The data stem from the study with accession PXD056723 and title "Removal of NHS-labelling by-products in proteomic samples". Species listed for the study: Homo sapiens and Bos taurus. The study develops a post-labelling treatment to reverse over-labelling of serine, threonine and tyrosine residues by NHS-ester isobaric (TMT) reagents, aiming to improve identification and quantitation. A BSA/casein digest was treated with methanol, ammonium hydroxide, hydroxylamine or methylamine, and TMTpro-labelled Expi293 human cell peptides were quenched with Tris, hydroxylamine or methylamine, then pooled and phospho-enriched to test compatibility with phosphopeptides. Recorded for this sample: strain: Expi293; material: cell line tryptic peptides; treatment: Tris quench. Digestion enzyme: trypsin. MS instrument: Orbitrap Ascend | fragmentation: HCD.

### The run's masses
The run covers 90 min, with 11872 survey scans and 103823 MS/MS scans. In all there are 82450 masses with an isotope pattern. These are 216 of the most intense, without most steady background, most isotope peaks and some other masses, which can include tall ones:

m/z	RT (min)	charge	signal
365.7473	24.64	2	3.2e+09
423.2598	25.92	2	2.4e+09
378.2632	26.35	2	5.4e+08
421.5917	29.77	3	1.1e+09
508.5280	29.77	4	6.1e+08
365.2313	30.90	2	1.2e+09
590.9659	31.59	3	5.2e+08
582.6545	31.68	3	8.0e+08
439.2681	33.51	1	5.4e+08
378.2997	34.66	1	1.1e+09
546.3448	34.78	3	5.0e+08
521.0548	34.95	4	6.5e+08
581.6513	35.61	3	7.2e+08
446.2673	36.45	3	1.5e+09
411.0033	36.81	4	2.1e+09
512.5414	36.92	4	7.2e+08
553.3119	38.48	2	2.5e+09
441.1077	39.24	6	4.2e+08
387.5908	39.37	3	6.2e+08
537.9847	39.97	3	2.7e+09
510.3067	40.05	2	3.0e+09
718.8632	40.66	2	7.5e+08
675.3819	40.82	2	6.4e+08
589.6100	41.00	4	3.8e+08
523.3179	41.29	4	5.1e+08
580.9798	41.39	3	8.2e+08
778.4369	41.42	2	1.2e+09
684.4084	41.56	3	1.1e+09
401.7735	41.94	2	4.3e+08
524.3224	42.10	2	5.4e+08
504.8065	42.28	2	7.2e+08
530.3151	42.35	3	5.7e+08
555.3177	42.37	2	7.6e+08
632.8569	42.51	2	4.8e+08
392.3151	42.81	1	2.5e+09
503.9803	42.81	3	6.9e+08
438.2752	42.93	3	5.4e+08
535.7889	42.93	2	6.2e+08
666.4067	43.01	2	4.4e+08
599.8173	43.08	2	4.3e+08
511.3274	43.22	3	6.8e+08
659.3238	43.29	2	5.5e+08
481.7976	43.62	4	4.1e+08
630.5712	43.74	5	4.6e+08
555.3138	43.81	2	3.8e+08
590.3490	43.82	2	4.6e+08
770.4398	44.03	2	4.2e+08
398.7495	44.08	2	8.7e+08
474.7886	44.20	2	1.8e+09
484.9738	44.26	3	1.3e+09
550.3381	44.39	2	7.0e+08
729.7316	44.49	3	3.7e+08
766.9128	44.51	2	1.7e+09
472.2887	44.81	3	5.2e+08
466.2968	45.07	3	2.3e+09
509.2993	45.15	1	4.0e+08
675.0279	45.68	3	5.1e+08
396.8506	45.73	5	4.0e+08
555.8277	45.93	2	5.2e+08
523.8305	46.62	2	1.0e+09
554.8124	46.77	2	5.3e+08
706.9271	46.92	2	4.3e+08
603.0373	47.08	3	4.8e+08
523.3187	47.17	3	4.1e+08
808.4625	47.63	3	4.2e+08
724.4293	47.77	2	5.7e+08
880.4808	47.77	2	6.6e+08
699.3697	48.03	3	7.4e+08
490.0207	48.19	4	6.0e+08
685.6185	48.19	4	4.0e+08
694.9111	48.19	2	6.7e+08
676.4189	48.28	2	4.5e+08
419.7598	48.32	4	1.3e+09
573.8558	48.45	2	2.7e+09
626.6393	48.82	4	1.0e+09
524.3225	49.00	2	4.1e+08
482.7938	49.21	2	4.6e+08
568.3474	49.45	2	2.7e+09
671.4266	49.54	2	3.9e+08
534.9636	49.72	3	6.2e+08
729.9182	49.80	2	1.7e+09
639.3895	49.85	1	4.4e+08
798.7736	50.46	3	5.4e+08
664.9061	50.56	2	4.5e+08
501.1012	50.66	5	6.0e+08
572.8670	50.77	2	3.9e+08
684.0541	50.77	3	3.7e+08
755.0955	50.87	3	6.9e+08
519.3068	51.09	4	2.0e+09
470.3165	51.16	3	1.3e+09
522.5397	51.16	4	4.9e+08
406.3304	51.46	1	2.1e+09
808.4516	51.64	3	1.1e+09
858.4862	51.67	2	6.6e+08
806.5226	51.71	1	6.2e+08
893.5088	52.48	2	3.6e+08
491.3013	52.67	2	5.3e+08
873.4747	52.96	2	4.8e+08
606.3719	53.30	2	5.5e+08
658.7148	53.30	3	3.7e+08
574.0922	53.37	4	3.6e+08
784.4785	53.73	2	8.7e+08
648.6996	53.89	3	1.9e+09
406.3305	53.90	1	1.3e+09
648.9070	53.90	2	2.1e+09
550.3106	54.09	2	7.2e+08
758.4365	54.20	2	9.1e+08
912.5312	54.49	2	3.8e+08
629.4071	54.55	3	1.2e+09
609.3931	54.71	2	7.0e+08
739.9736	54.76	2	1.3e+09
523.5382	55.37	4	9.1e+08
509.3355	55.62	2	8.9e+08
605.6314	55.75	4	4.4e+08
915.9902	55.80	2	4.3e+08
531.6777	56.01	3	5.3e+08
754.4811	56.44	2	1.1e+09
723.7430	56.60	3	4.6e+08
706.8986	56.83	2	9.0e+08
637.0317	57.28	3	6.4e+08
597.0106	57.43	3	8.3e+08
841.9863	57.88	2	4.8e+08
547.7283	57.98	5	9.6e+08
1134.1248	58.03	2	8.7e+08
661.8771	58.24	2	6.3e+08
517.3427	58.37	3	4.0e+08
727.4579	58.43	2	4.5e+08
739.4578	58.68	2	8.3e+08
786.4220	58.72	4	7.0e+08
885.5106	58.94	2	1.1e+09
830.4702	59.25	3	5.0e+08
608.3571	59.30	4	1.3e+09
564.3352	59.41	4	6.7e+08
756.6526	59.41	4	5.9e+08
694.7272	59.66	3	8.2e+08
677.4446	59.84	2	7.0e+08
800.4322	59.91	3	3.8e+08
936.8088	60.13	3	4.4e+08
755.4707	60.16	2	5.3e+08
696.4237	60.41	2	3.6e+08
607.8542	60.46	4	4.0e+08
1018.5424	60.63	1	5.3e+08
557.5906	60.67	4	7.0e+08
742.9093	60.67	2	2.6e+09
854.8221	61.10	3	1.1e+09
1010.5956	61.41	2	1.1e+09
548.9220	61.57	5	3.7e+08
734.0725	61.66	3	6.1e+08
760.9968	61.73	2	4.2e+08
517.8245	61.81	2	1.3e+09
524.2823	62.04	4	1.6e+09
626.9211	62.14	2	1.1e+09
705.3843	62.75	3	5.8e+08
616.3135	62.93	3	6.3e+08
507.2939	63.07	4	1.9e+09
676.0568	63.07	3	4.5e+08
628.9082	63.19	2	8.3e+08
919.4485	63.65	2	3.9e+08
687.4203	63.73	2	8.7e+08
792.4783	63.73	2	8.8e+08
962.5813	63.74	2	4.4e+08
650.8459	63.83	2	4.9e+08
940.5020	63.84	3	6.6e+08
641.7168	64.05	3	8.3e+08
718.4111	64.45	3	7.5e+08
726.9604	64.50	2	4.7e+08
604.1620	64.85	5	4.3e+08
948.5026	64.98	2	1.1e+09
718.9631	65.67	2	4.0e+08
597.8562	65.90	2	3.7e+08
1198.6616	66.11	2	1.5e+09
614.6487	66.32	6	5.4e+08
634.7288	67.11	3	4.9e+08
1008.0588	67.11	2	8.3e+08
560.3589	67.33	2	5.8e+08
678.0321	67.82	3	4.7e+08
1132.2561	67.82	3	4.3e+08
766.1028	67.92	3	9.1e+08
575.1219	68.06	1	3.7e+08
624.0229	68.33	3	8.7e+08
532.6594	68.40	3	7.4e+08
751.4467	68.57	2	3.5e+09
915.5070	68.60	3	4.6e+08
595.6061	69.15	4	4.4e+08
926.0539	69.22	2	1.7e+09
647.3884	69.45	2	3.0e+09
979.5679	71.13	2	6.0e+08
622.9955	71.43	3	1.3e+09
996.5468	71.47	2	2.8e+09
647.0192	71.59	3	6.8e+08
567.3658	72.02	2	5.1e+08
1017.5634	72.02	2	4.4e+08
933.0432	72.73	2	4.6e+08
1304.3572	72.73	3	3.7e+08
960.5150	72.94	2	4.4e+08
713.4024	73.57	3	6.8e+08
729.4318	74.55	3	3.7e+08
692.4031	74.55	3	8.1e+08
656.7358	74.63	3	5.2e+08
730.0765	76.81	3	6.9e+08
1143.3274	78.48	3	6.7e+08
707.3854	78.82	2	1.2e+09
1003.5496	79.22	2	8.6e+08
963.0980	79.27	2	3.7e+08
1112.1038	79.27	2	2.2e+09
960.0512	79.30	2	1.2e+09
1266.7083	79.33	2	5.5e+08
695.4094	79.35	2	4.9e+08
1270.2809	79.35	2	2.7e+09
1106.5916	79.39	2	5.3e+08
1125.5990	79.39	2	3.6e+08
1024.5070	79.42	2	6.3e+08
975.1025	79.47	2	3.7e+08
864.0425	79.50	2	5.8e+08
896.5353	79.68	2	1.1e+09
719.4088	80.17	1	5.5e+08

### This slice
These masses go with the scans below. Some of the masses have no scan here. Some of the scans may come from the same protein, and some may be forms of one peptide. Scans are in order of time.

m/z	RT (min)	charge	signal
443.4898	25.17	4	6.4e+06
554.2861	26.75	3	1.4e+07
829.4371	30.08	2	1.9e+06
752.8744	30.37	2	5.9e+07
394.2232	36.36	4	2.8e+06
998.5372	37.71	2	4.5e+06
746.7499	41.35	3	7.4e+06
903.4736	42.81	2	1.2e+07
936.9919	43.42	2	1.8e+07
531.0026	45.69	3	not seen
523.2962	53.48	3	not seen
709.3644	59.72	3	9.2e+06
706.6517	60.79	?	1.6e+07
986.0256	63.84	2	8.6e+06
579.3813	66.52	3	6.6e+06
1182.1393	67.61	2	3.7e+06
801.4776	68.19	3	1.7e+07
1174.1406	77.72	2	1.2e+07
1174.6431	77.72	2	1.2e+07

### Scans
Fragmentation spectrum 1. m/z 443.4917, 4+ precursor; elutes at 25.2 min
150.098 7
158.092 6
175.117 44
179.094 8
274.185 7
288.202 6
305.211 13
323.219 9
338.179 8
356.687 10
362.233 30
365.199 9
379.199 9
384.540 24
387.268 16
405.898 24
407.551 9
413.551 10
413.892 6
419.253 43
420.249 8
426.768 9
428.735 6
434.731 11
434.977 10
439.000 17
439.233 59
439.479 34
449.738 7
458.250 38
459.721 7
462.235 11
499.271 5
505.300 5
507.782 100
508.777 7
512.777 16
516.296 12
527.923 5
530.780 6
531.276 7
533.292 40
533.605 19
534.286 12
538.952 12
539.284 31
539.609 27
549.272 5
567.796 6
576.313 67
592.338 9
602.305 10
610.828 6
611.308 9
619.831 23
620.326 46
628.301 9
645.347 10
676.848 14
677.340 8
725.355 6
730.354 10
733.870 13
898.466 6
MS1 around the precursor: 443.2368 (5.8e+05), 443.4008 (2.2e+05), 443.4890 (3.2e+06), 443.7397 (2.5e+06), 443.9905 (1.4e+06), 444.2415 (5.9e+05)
Candidate sequences:
- (+304.21)-NNSHVNREEVIR [0.99]
Source protein: THUMP domain-containing protein 1 (THUMPD1, Q9NXG2)
Assignments:
* 158.092 = y1-NH3
* 175.117 = y1
* 288.202 = y2
* 305.211 = intact tag
* 379.199 = b4²⁺
* 384.540 = y9³⁺
* 387.268 = y3
* 413.551 = y10³⁺
* 419.253 = b1
* 428.735 = b5²⁺
* 439.000 = prec-H2O⁴⁺
* 439.233 = prec-NH3⁴⁺
* 449.738 = y7-NH3²⁺
* 458.250 = y7²⁺
* 462.235 = b9³⁺
* 499.271 = y8-NH3²⁺
* 505.300 = a2
* 507.782 = y8²⁺
* 533.292 = b2
* 567.796 = y9-NH3²⁺
* 576.313 = y9²⁺
* 592.338 = a3
* 602.305 = b3-H2O
* 610.828 = y10-H2O²⁺
* 611.308 = y10-NH3²⁺
* 619.831 = y10²⁺
* 620.326 = b3
* 645.347 = y5
* 676.848 = y11²⁺
* 733.870 = b10-NH3²⁺
* 898.466 = y7-NH3

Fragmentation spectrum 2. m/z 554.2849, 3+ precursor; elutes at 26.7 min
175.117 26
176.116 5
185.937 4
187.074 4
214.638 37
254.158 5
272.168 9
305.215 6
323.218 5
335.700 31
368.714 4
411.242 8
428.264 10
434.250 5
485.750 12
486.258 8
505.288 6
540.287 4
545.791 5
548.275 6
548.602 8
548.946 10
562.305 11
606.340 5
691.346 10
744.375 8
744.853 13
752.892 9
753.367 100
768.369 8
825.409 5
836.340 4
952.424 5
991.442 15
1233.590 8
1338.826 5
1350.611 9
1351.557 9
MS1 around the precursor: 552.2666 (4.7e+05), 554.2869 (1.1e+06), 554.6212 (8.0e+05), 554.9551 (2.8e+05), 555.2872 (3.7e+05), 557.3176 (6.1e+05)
Candidate sequences:
- (+304.21)-EAGEQGDIEPRR [0.99]
Source protein: Ras GTPase-activating protein-binding protein 1 (G3BP1, Q13283)
Assignments:
* 175.117 = y1
* 214.638 = y3²⁺
* 335.700 = y5²⁺
* 411.242 = y3-NH3
* 428.264 = y3
* 434.250 = b1
* 485.750 = y8²⁺
* 505.288 = b2
* 540.287 = y4-NH3
* 548.275 = prec-H2O³⁺
* 548.602 = prec-NH3³⁺
* 562.305 = b3
* 691.346 = b4
* 825.409 = y7-NH3
* 991.442 = b7
* 1233.590 = b9

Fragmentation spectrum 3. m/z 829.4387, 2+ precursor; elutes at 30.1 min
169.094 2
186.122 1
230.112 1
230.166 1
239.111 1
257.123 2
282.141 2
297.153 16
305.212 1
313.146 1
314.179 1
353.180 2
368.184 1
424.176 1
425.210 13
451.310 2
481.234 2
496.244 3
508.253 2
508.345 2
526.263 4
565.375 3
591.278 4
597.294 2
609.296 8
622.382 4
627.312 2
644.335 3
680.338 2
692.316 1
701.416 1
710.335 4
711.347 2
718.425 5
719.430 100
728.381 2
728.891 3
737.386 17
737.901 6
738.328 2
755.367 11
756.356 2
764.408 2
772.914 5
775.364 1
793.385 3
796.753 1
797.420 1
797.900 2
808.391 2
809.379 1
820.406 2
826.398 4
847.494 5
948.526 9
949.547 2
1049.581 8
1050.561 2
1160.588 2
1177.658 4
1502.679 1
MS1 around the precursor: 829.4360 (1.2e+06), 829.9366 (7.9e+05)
Candidate sequences:
- (+42.01)-AAPAQQTTQPGGGK(+304.21) [0.99]
Source protein: THUMP domain-containing protein 1 (THUMPD1, Q9NXG2)
Assignments:
* 169.094 = int(AP)
* 230.112 = int(QT)
* 257.123 = int(QQ)
* 282.141 = b3
* 297.153 = int(PAQ)
* 305.212 = intact tag
* 353.180 = b4
* 425.210 = int(PAQQ)
* 451.310 = y1
* 481.234 = b5
* 508.345 = y2
* 591.278 = b6-H2O
* 609.296 = b6
* 622.382 = y4
* 644.335 = y10-H2O²⁺
* 710.335 = b7
* 719.430 = y5
* 728.381 = y12-H2O²⁺
* 728.891 = y12-NH3²⁺
* 737.386 = y12²⁺
* 764.408 = y13-NH3²⁺
* 772.914 = y13²⁺
* 793.385 = b8-H2O
* 847.494 = y6
* 948.526 = y7
* 1049.581 = y8
* 1177.658 = y9

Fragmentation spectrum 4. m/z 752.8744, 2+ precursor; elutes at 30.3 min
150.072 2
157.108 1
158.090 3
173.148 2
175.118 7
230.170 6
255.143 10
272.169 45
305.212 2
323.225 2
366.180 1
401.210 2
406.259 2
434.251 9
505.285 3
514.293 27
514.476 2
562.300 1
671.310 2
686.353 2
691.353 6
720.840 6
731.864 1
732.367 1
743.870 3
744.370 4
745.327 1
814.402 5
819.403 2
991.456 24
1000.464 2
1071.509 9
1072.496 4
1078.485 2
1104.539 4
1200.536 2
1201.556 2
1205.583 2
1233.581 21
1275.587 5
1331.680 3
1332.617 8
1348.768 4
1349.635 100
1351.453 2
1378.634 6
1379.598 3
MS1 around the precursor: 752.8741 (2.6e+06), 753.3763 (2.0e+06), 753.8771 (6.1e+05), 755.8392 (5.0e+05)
Against scan 2, the neutral mass is about 156.10 Da lighter. Recurring here: scan 2's b1, b2, b4, b7, b9 and y1. Moved by the same mass: that scan's y3 to 272.169 (y2 here).
Candidate sequences:
- (+304.21)-EAGEQGDIEPR [0.99]
Source protein: Ras GTPase-activating protein-binding protein 1 (G3BP1, Q13283)
Assignments:
* 157.108 = y1-H2O
* 158.090 = y1-NH3
* 175.118 = y1
* 255.143 = y2-NH3
* 272.169 = y2
* 305.212 = intact tag
* 401.210 = y3
* 406.259 = a1
* 434.251 = b1
* 505.285 = b2
* 514.293 = y4
* 691.353 = b4
* 743.870 = prec-H2O²⁺
* 744.370 = prec-NH3²⁺
* 814.402 = y7
* 819.403 = b5
* 991.456 = b7
* 1000.464 = y9
* 1071.509 = y10
* 1104.539 = b8
* 1205.583 = a9
* 1233.581 = b9

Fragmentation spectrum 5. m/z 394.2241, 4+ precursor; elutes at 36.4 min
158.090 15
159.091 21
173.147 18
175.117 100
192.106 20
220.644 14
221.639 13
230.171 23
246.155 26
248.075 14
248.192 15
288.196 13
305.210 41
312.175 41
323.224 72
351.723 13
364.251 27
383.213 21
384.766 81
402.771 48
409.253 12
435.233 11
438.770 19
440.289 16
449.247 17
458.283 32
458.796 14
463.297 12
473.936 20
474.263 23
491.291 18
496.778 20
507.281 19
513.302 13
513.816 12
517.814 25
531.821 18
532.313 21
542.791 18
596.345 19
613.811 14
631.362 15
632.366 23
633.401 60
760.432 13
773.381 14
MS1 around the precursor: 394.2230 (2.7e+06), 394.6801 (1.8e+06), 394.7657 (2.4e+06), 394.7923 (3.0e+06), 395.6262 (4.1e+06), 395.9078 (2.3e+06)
Candidate sequences:
- (+304.21)-RLQVGGFEHAR [0.98]
Source protein: Mitochondrial thiamine pyrophosphate carrier (SLC25A19, Q9HC21)
Assignments:
* 158.090 = y1-NH3
* 175.117 = y1
* 246.155 = y2
* 305.210 = intact tag
* 383.213 = y3
* 458.283 = b6²⁺
* 531.821 = b7²⁺
* 596.345 = b8²⁺
* 773.381 = y7

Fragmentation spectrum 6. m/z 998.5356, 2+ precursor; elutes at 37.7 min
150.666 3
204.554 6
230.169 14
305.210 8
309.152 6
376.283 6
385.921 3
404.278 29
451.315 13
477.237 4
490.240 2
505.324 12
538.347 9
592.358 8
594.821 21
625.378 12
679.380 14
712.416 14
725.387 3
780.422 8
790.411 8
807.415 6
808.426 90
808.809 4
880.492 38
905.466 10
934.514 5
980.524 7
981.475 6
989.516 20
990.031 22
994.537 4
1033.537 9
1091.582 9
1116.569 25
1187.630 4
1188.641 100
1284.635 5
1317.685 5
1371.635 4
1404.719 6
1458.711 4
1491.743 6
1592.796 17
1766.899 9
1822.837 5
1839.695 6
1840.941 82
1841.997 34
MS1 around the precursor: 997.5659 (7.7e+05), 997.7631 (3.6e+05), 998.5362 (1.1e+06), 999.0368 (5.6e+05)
Candidate sequences:
- (+304.21)-VTSSEPPNPASSSK(+304.21) [0.99]
Source protein: UBX domain-containing protein 4 (UBXN4, Q92575)
Assignments:
* 305.210 = intact tag
* 309.152 = int(PPN)
* 376.283 = a1
* 404.278 = b1
* 451.315 = y1
* 477.237 = int(PPNPA)
* 505.324 = b2
* 538.347 = y2
* 592.358 = b3
* 594.821 = y9²⁺
* 625.378 = y3
* 679.380 = b4
* 712.416 = y4
* 790.411 = b5-H2O
* 808.426 = b5
* 880.492 = y6
* 905.466 = b6
* 989.516 = prec-H2O²⁺
* 990.031 = prec-NH3²⁺
* 994.537 = y7
* 1091.582 = y8
* 1116.569 = b8
* 1188.641 = y9
* 1284.635 = b10
* 1317.685 = y10
* 1404.719 = y11
* 1458.711 = b12
* 1491.743 = y12
* 1592.796 = y13

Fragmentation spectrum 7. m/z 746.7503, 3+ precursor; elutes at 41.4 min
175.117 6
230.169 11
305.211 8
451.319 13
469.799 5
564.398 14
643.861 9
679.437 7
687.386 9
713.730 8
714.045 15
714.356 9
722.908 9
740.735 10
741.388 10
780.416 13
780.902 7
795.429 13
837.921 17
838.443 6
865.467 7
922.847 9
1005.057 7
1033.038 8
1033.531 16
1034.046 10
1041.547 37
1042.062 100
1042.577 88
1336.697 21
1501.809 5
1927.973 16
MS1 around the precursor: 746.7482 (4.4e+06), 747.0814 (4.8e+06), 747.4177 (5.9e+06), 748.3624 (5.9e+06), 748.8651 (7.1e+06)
Candidate sequences:
- (+304.21)-K(+304.21)SNFSNSADDIK(+304.21) [0.99]
Source protein: Chromobox protein homolog 5 (CBX5, P45973)
Assignments:
* 451.319 = y1
* 469.799 = b3²⁺
* 564.398 = y2
* 643.861 = b6²⁺
* 679.437 = y3
* 687.386 = b7²⁺
* 722.908 = b8²⁺
* 780.416 = b9²⁺
* 837.921 = b10²⁺

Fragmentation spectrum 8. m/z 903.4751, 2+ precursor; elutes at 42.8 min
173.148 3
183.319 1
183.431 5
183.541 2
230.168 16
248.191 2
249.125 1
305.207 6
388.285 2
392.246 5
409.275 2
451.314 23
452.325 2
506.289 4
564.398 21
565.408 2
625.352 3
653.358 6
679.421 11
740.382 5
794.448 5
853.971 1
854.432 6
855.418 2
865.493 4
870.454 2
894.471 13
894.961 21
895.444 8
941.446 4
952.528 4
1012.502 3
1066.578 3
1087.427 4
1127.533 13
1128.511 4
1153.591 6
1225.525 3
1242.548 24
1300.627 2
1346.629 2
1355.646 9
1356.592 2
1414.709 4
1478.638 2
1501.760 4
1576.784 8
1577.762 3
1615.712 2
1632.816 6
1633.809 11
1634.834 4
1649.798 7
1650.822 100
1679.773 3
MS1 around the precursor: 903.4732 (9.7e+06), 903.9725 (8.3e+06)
Against scan 7, this peptide measures about 432.29 Da lighter. Shared peaks include that scan's y1, y2 and y3.
Candidate sequences:
- (+304.21)-SNFSNSADDIK(+304.21) [0.99]
Source protein: Chromobox protein homolog 5 (CBX5, P45973)
Assignments:
* 392.246 = b1
* 451.314 = y1
* 506.289 = b2
* 564.398 = y2
* 625.352 = a3
* 653.358 = b3
* 679.421 = y3
* 740.382 = b4
* 794.448 = y4
* 854.432 = b5
* 865.493 = y5
* 894.471 = prec-H2O²⁺
* 894.961 = prec-NH3²⁺
* 952.528 = y6
* 1012.502 = b7
* 1066.578 = y7
* 1127.533 = b8
* 1153.591 = y8
* 1225.525 = b9-NH3
* 1242.548 = b9
* 1355.646 = b10
* 1414.709 = y10

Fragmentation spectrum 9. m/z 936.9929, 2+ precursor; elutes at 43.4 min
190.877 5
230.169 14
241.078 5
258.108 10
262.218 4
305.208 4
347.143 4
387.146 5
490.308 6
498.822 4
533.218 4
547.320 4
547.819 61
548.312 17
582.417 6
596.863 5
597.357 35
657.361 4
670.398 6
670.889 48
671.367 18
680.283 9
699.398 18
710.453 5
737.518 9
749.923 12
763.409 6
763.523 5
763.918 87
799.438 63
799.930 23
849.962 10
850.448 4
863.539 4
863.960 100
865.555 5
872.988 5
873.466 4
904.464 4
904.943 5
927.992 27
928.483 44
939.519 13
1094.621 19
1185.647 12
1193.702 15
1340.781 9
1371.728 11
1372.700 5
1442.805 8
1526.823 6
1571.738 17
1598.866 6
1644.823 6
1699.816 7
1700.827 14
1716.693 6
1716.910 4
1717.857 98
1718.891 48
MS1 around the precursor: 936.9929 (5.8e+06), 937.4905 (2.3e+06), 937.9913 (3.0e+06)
Candidate sequences:
- (+304.21)-K(+304.21)QNDVFGEAEQ [0.99]
Source protein: Rab GDP dissociation inhibitor alpha (GDI1, P31150)
Assignments:
* 258.108 = y2-H2O
* 387.146 = int(GEAE)
* 533.218 = y5
* 597.357 = b5²⁺
* 670.889 = b6²⁺
* 680.283 = y6
* 699.398 = b7²⁺
* 737.518 = b1
* 763.918 = b8²⁺
* 799.438 = b9²⁺
* 863.960 = b10²⁺
* 865.555 = b2
* 927.992 = prec-H2O²⁺
* 928.483 = prec-NH3²⁺
* 1094.621 = b4
* 1193.702 = b5
* 1340.781 = b6
* 1526.823 = b8

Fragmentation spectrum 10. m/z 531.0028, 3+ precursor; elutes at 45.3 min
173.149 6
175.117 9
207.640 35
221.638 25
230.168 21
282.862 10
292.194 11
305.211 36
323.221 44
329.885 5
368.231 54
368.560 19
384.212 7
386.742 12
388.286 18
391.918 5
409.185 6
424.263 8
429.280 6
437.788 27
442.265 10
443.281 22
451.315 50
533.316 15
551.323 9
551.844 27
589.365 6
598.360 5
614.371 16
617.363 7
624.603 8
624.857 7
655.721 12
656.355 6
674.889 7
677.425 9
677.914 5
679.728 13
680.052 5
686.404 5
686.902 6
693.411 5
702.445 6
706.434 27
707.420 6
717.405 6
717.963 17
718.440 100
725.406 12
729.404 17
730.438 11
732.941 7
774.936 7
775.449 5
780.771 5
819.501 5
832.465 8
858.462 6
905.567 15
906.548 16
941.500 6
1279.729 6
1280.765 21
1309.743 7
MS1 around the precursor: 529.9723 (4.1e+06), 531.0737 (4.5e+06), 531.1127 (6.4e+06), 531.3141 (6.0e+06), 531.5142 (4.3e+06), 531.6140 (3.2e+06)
Candidate sequences: no peptide assigned

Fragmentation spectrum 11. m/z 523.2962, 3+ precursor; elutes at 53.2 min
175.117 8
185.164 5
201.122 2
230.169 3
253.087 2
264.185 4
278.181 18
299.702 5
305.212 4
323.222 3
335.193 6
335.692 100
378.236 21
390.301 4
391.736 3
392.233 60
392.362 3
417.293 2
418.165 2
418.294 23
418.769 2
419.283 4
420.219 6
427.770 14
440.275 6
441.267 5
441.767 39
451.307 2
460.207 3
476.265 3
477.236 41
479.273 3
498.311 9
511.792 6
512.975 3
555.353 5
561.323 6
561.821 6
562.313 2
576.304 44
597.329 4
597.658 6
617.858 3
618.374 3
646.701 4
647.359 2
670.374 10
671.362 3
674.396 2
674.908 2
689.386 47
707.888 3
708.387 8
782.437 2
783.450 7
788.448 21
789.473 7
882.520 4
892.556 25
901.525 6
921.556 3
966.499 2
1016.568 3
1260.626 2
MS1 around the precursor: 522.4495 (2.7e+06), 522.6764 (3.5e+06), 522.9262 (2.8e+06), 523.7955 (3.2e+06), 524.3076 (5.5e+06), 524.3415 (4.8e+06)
Candidate sequences: no reliable match

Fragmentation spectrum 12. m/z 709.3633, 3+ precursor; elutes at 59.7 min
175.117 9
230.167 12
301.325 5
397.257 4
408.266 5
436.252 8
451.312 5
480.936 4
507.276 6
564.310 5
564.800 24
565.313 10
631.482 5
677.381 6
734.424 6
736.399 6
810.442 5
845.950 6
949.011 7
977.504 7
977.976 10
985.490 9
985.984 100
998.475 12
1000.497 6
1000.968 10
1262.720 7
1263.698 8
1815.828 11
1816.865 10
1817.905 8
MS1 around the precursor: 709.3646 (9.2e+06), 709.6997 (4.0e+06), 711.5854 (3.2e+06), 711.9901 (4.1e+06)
Candidate sequences:
- (+304.21)-MAGTAFDFENMK(+304.21)R [0.90]
Source protein: Rab GDP dissociation inhibitor alpha (GDI1, P31150)
Assignments:
* 175.117 = y1
* 408.266 = a1
* 436.252 = b1
* 564.310 = b3
* 564.800 = y6²⁺
* 736.399 = b5
* 998.475 = b7

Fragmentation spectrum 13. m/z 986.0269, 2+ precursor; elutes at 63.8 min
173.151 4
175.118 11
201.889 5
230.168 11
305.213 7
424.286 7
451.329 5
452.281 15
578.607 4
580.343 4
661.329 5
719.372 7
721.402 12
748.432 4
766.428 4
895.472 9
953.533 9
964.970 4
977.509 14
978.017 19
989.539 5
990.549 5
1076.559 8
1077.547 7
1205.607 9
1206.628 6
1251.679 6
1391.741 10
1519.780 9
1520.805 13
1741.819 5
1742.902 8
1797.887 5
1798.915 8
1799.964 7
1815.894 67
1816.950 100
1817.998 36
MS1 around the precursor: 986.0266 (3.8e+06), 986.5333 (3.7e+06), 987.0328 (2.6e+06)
Candidate sequences:
- (+304.21)-FQSVESGANNVVFIR [0.90]
Source protein: THUMP domain-containing protein 1 (THUMPD1, Q9NXG2)
Assignments:
* 175.118 = y1
* 305.213 = intact tag
* 424.286 = a1
* 452.281 = b1
* 580.343 = b2
* 748.432 = b4-H2O
* 766.428 = b4
* 895.472 = b5
* 977.509 = prec-NH3²⁺
* 978.017 = prec-NH3²⁺ M+1
* 989.539 = y9
* 990.549 = y9 M+1
* 1205.607 = y11
* 1206.628 = b9-H2O
* 1391.741 = y13
* 1519.780 = y14

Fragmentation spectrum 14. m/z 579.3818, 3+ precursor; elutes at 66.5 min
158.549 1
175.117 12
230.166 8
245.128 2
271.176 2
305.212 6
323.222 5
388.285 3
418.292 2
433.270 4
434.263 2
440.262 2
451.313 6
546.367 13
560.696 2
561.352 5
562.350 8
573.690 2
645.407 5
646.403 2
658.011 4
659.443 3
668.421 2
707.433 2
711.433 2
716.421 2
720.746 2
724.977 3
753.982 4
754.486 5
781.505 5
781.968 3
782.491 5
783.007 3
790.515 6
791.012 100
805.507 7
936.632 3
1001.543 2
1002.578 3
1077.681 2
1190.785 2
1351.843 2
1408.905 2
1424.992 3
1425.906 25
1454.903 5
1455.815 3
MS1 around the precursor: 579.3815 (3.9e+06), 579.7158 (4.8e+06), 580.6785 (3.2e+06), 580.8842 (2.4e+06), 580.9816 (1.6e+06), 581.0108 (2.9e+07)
Candidate sequences:
- (+304.21)-QIIK(+304.21)PFILR [0.99]
Source protein: SWI/SNF-related matrix-associated actin-dependent regulator of chromatin subfamily A containing DEAD/H box 1 (SMARCAD1, Q9H4L7)
Assignments:
* 175.117 = y1
* 271.176 = y2-NH3
* 305.212 = intact tag
* 433.270 = b1
* 546.367 = b2
* 645.407 = y5
* 659.443 = b3
* 724.977 = b7²⁺
* 781.505 = b8²⁺
* 1190.785 = y7

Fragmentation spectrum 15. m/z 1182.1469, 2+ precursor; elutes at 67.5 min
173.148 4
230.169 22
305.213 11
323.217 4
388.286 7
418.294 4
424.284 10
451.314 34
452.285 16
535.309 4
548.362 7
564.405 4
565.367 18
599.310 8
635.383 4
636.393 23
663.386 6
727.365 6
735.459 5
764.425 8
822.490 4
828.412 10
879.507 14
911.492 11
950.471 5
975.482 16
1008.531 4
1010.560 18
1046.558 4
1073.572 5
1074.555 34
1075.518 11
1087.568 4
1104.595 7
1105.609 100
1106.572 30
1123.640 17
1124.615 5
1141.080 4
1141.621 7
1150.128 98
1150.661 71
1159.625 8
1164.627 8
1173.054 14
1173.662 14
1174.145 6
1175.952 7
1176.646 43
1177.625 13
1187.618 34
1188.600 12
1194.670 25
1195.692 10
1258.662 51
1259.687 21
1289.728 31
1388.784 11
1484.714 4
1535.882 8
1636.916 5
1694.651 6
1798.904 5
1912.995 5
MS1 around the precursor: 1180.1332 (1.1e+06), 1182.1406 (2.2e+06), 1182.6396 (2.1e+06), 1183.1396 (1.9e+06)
Candidate sequences:
- (+304.21)-FM(+15.99)QTFVLAPEGSVANK(+304.21) [0.99]
Source protein: Ras GTPase-activating protein-binding protein 1 (G3BP1, Q13283)
Assignments:
* 305.213 = intact tag
* 424.284 = a1
* 451.314 = y1
* 452.285 = b1
* 565.367 = y2
* 599.310 = b2
* 636.393 = y3
* 727.365 = b3
* 735.459 = y4
* 822.490 = y5
* 828.412 = b4
* 879.507 = y6
* 975.482 = b5
* 1046.558 = a6
* 1074.555 = b6
* 1105.609 = y8
* 1123.640 = b7-CH4SO
* 1159.625 = y9-NH3
* 1176.646 = y9
* 1187.618 = b7
* 1194.670 = b8-CH4SO
* 1258.662 = b8
* 1289.728 = y10
* 1388.784 = y11
* 1535.882 = y12
* 1636.916 = y13
* 1798.904 = b14
* 1912.995 = b15

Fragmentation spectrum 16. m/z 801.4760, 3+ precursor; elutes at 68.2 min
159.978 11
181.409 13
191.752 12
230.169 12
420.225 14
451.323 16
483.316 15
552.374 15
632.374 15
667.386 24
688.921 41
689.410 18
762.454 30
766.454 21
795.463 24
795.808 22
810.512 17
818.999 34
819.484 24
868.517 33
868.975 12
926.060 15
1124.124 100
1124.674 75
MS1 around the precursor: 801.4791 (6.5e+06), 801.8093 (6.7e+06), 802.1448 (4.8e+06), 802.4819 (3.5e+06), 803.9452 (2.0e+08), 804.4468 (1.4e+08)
Candidate sequences:
- (+304.21)-DLK(+304.21)PSNIFLVDTK(+304.21) [0.99]
Source protein: Interferon-induced, double-stranded RNA-activated protein kinase (EIF2AK2, P19525)
Assignments:
* 451.323 = y1
* 483.316 = b3²⁺
* 552.374 = y2
* 632.374 = b6²⁺
* 667.386 = y3
* 688.921 = b7²⁺
* 762.454 = b8²⁺
* 766.454 = y4
* 795.808 = prec-NH3³⁺
* 818.999 = b9²⁺
* 868.517 = b10²⁺
* 926.060 = b11²⁺

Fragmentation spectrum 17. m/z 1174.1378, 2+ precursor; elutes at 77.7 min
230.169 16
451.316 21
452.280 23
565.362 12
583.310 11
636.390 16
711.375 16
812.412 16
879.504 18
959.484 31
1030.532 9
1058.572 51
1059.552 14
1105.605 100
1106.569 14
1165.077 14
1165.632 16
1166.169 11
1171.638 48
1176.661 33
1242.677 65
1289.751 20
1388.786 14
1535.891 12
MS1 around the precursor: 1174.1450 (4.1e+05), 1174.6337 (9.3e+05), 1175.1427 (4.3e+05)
Compared with scan 15, this peptide measures about 16.02 Da lighter. Shared peaks include scan 15's y2, y3, y6, y8, y9, y10, y11 and y12. Moved by the same mass: scan 15's b4 to 812.412, b5 to 959.484.
Candidate sequences:
- (+304.21)-FMQTFVLAPEGSVANK(+304.21) [0.99]
Source protein: Ras GTPase-activating protein-binding protein 1 (G3BP1, Q13283)
Assignments:
* 451.316 = y1
* 452.280 = b1
* 565.362 = y2
* 583.310 = b2
* 636.390 = y3
* 711.375 = b3
* 812.412 = b4
* 879.504 = y6
* 959.484 = b5
* 1058.572 = b6
* 1105.605 = y8
* 1165.632 = prec-NH3²⁺
* 1171.638 = b7
* 1176.661 = y9
* 1242.677 = b8
* 1289.751 = y10
* 1388.786 = y11
* 1535.891 = y12

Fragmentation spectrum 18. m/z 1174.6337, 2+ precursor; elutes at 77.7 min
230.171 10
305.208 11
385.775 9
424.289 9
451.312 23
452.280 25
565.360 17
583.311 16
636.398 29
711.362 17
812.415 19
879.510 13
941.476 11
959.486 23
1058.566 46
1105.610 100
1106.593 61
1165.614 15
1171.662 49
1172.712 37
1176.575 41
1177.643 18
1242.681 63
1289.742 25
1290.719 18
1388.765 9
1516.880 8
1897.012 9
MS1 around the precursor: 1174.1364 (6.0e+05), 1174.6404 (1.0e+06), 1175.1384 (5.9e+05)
Candidate sequences: unknown

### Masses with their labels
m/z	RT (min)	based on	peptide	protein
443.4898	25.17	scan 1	(+304.21)-NNSHVNREEVIR	THUMPD1
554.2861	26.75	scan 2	(+304.21)-EAGEQGDIEPRR	G3BP1
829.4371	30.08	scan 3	(+42.01)-AAPAQQTTQPGGGK(+304.21)	THUMPD1
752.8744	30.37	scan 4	(+304.21)-EAGEQGDIEPR	G3BP1
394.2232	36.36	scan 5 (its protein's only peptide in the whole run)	(+304.21)-RLQVGGFEHAR	SLC25A19 (rests on one peptide)
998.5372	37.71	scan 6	(+304.21)-VTSSEPPNPASSSK(+304.21)	UBXN4
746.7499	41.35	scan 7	(+304.21)-K(+304.21)SNFSNSADDIK(+304.21)	CBX5
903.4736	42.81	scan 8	(+304.21)-SNFSNSADDIK(+304.21)	CBX5
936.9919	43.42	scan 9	(+304.21)-K(+304.21)QNDVFGEAEQ	GDI1
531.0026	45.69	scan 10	unlabelled	-
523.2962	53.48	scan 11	unlabelled	-
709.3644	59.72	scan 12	(+304.21)-MAGTAFDFENMK(+304.21)R	GDI1
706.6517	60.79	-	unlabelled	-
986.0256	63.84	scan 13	(+304.21)-FQSVESGANNVVFIR	THUMPD1
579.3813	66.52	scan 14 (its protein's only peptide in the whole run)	(+304.21)-QIIK(+304.21)PFILR	SMARCAD1 (rests on one peptide)
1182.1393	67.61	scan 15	(+304.21)-FM(+15.99)QTFVLAPEGSVANK(+304.21)	G3BP1
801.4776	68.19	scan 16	(+304.21)-DLK(+304.21)PSNIFLVDTK(+304.21)	EIF2AK2
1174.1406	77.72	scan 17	(+304.21)-FMQTFVLAPEGSVANK(+304.21)	G3BP1
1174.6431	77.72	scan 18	unlabelled	-

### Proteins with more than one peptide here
- Scans 1, 3 and 13: 3 peptides of THUMP domain-containing protein 1 (THUMPD1, Q9NXG2). These scans cover residues 2-15, 117-131 and 204-215 of its 353 residues.
- Scans 2, 4, 15 and 17: 3 peptides of Ras GTPase-activating protein-binding protein 1 (G3BP1, Q13283). These scans cover residues 108-123 and 321-332 of its 466 residues.
- Scans 7 and 8: 2 peptides of Chromobox protein homolog 5 (CBX5, P45973). These scans cover residues 91-102 of its 191 residues.
- Scans 9 and 12: 2 peptides of Rab GDP dissociation inhibitor alpha (GDI1, P31150). These scans cover residues 424-447 of its 447 residues.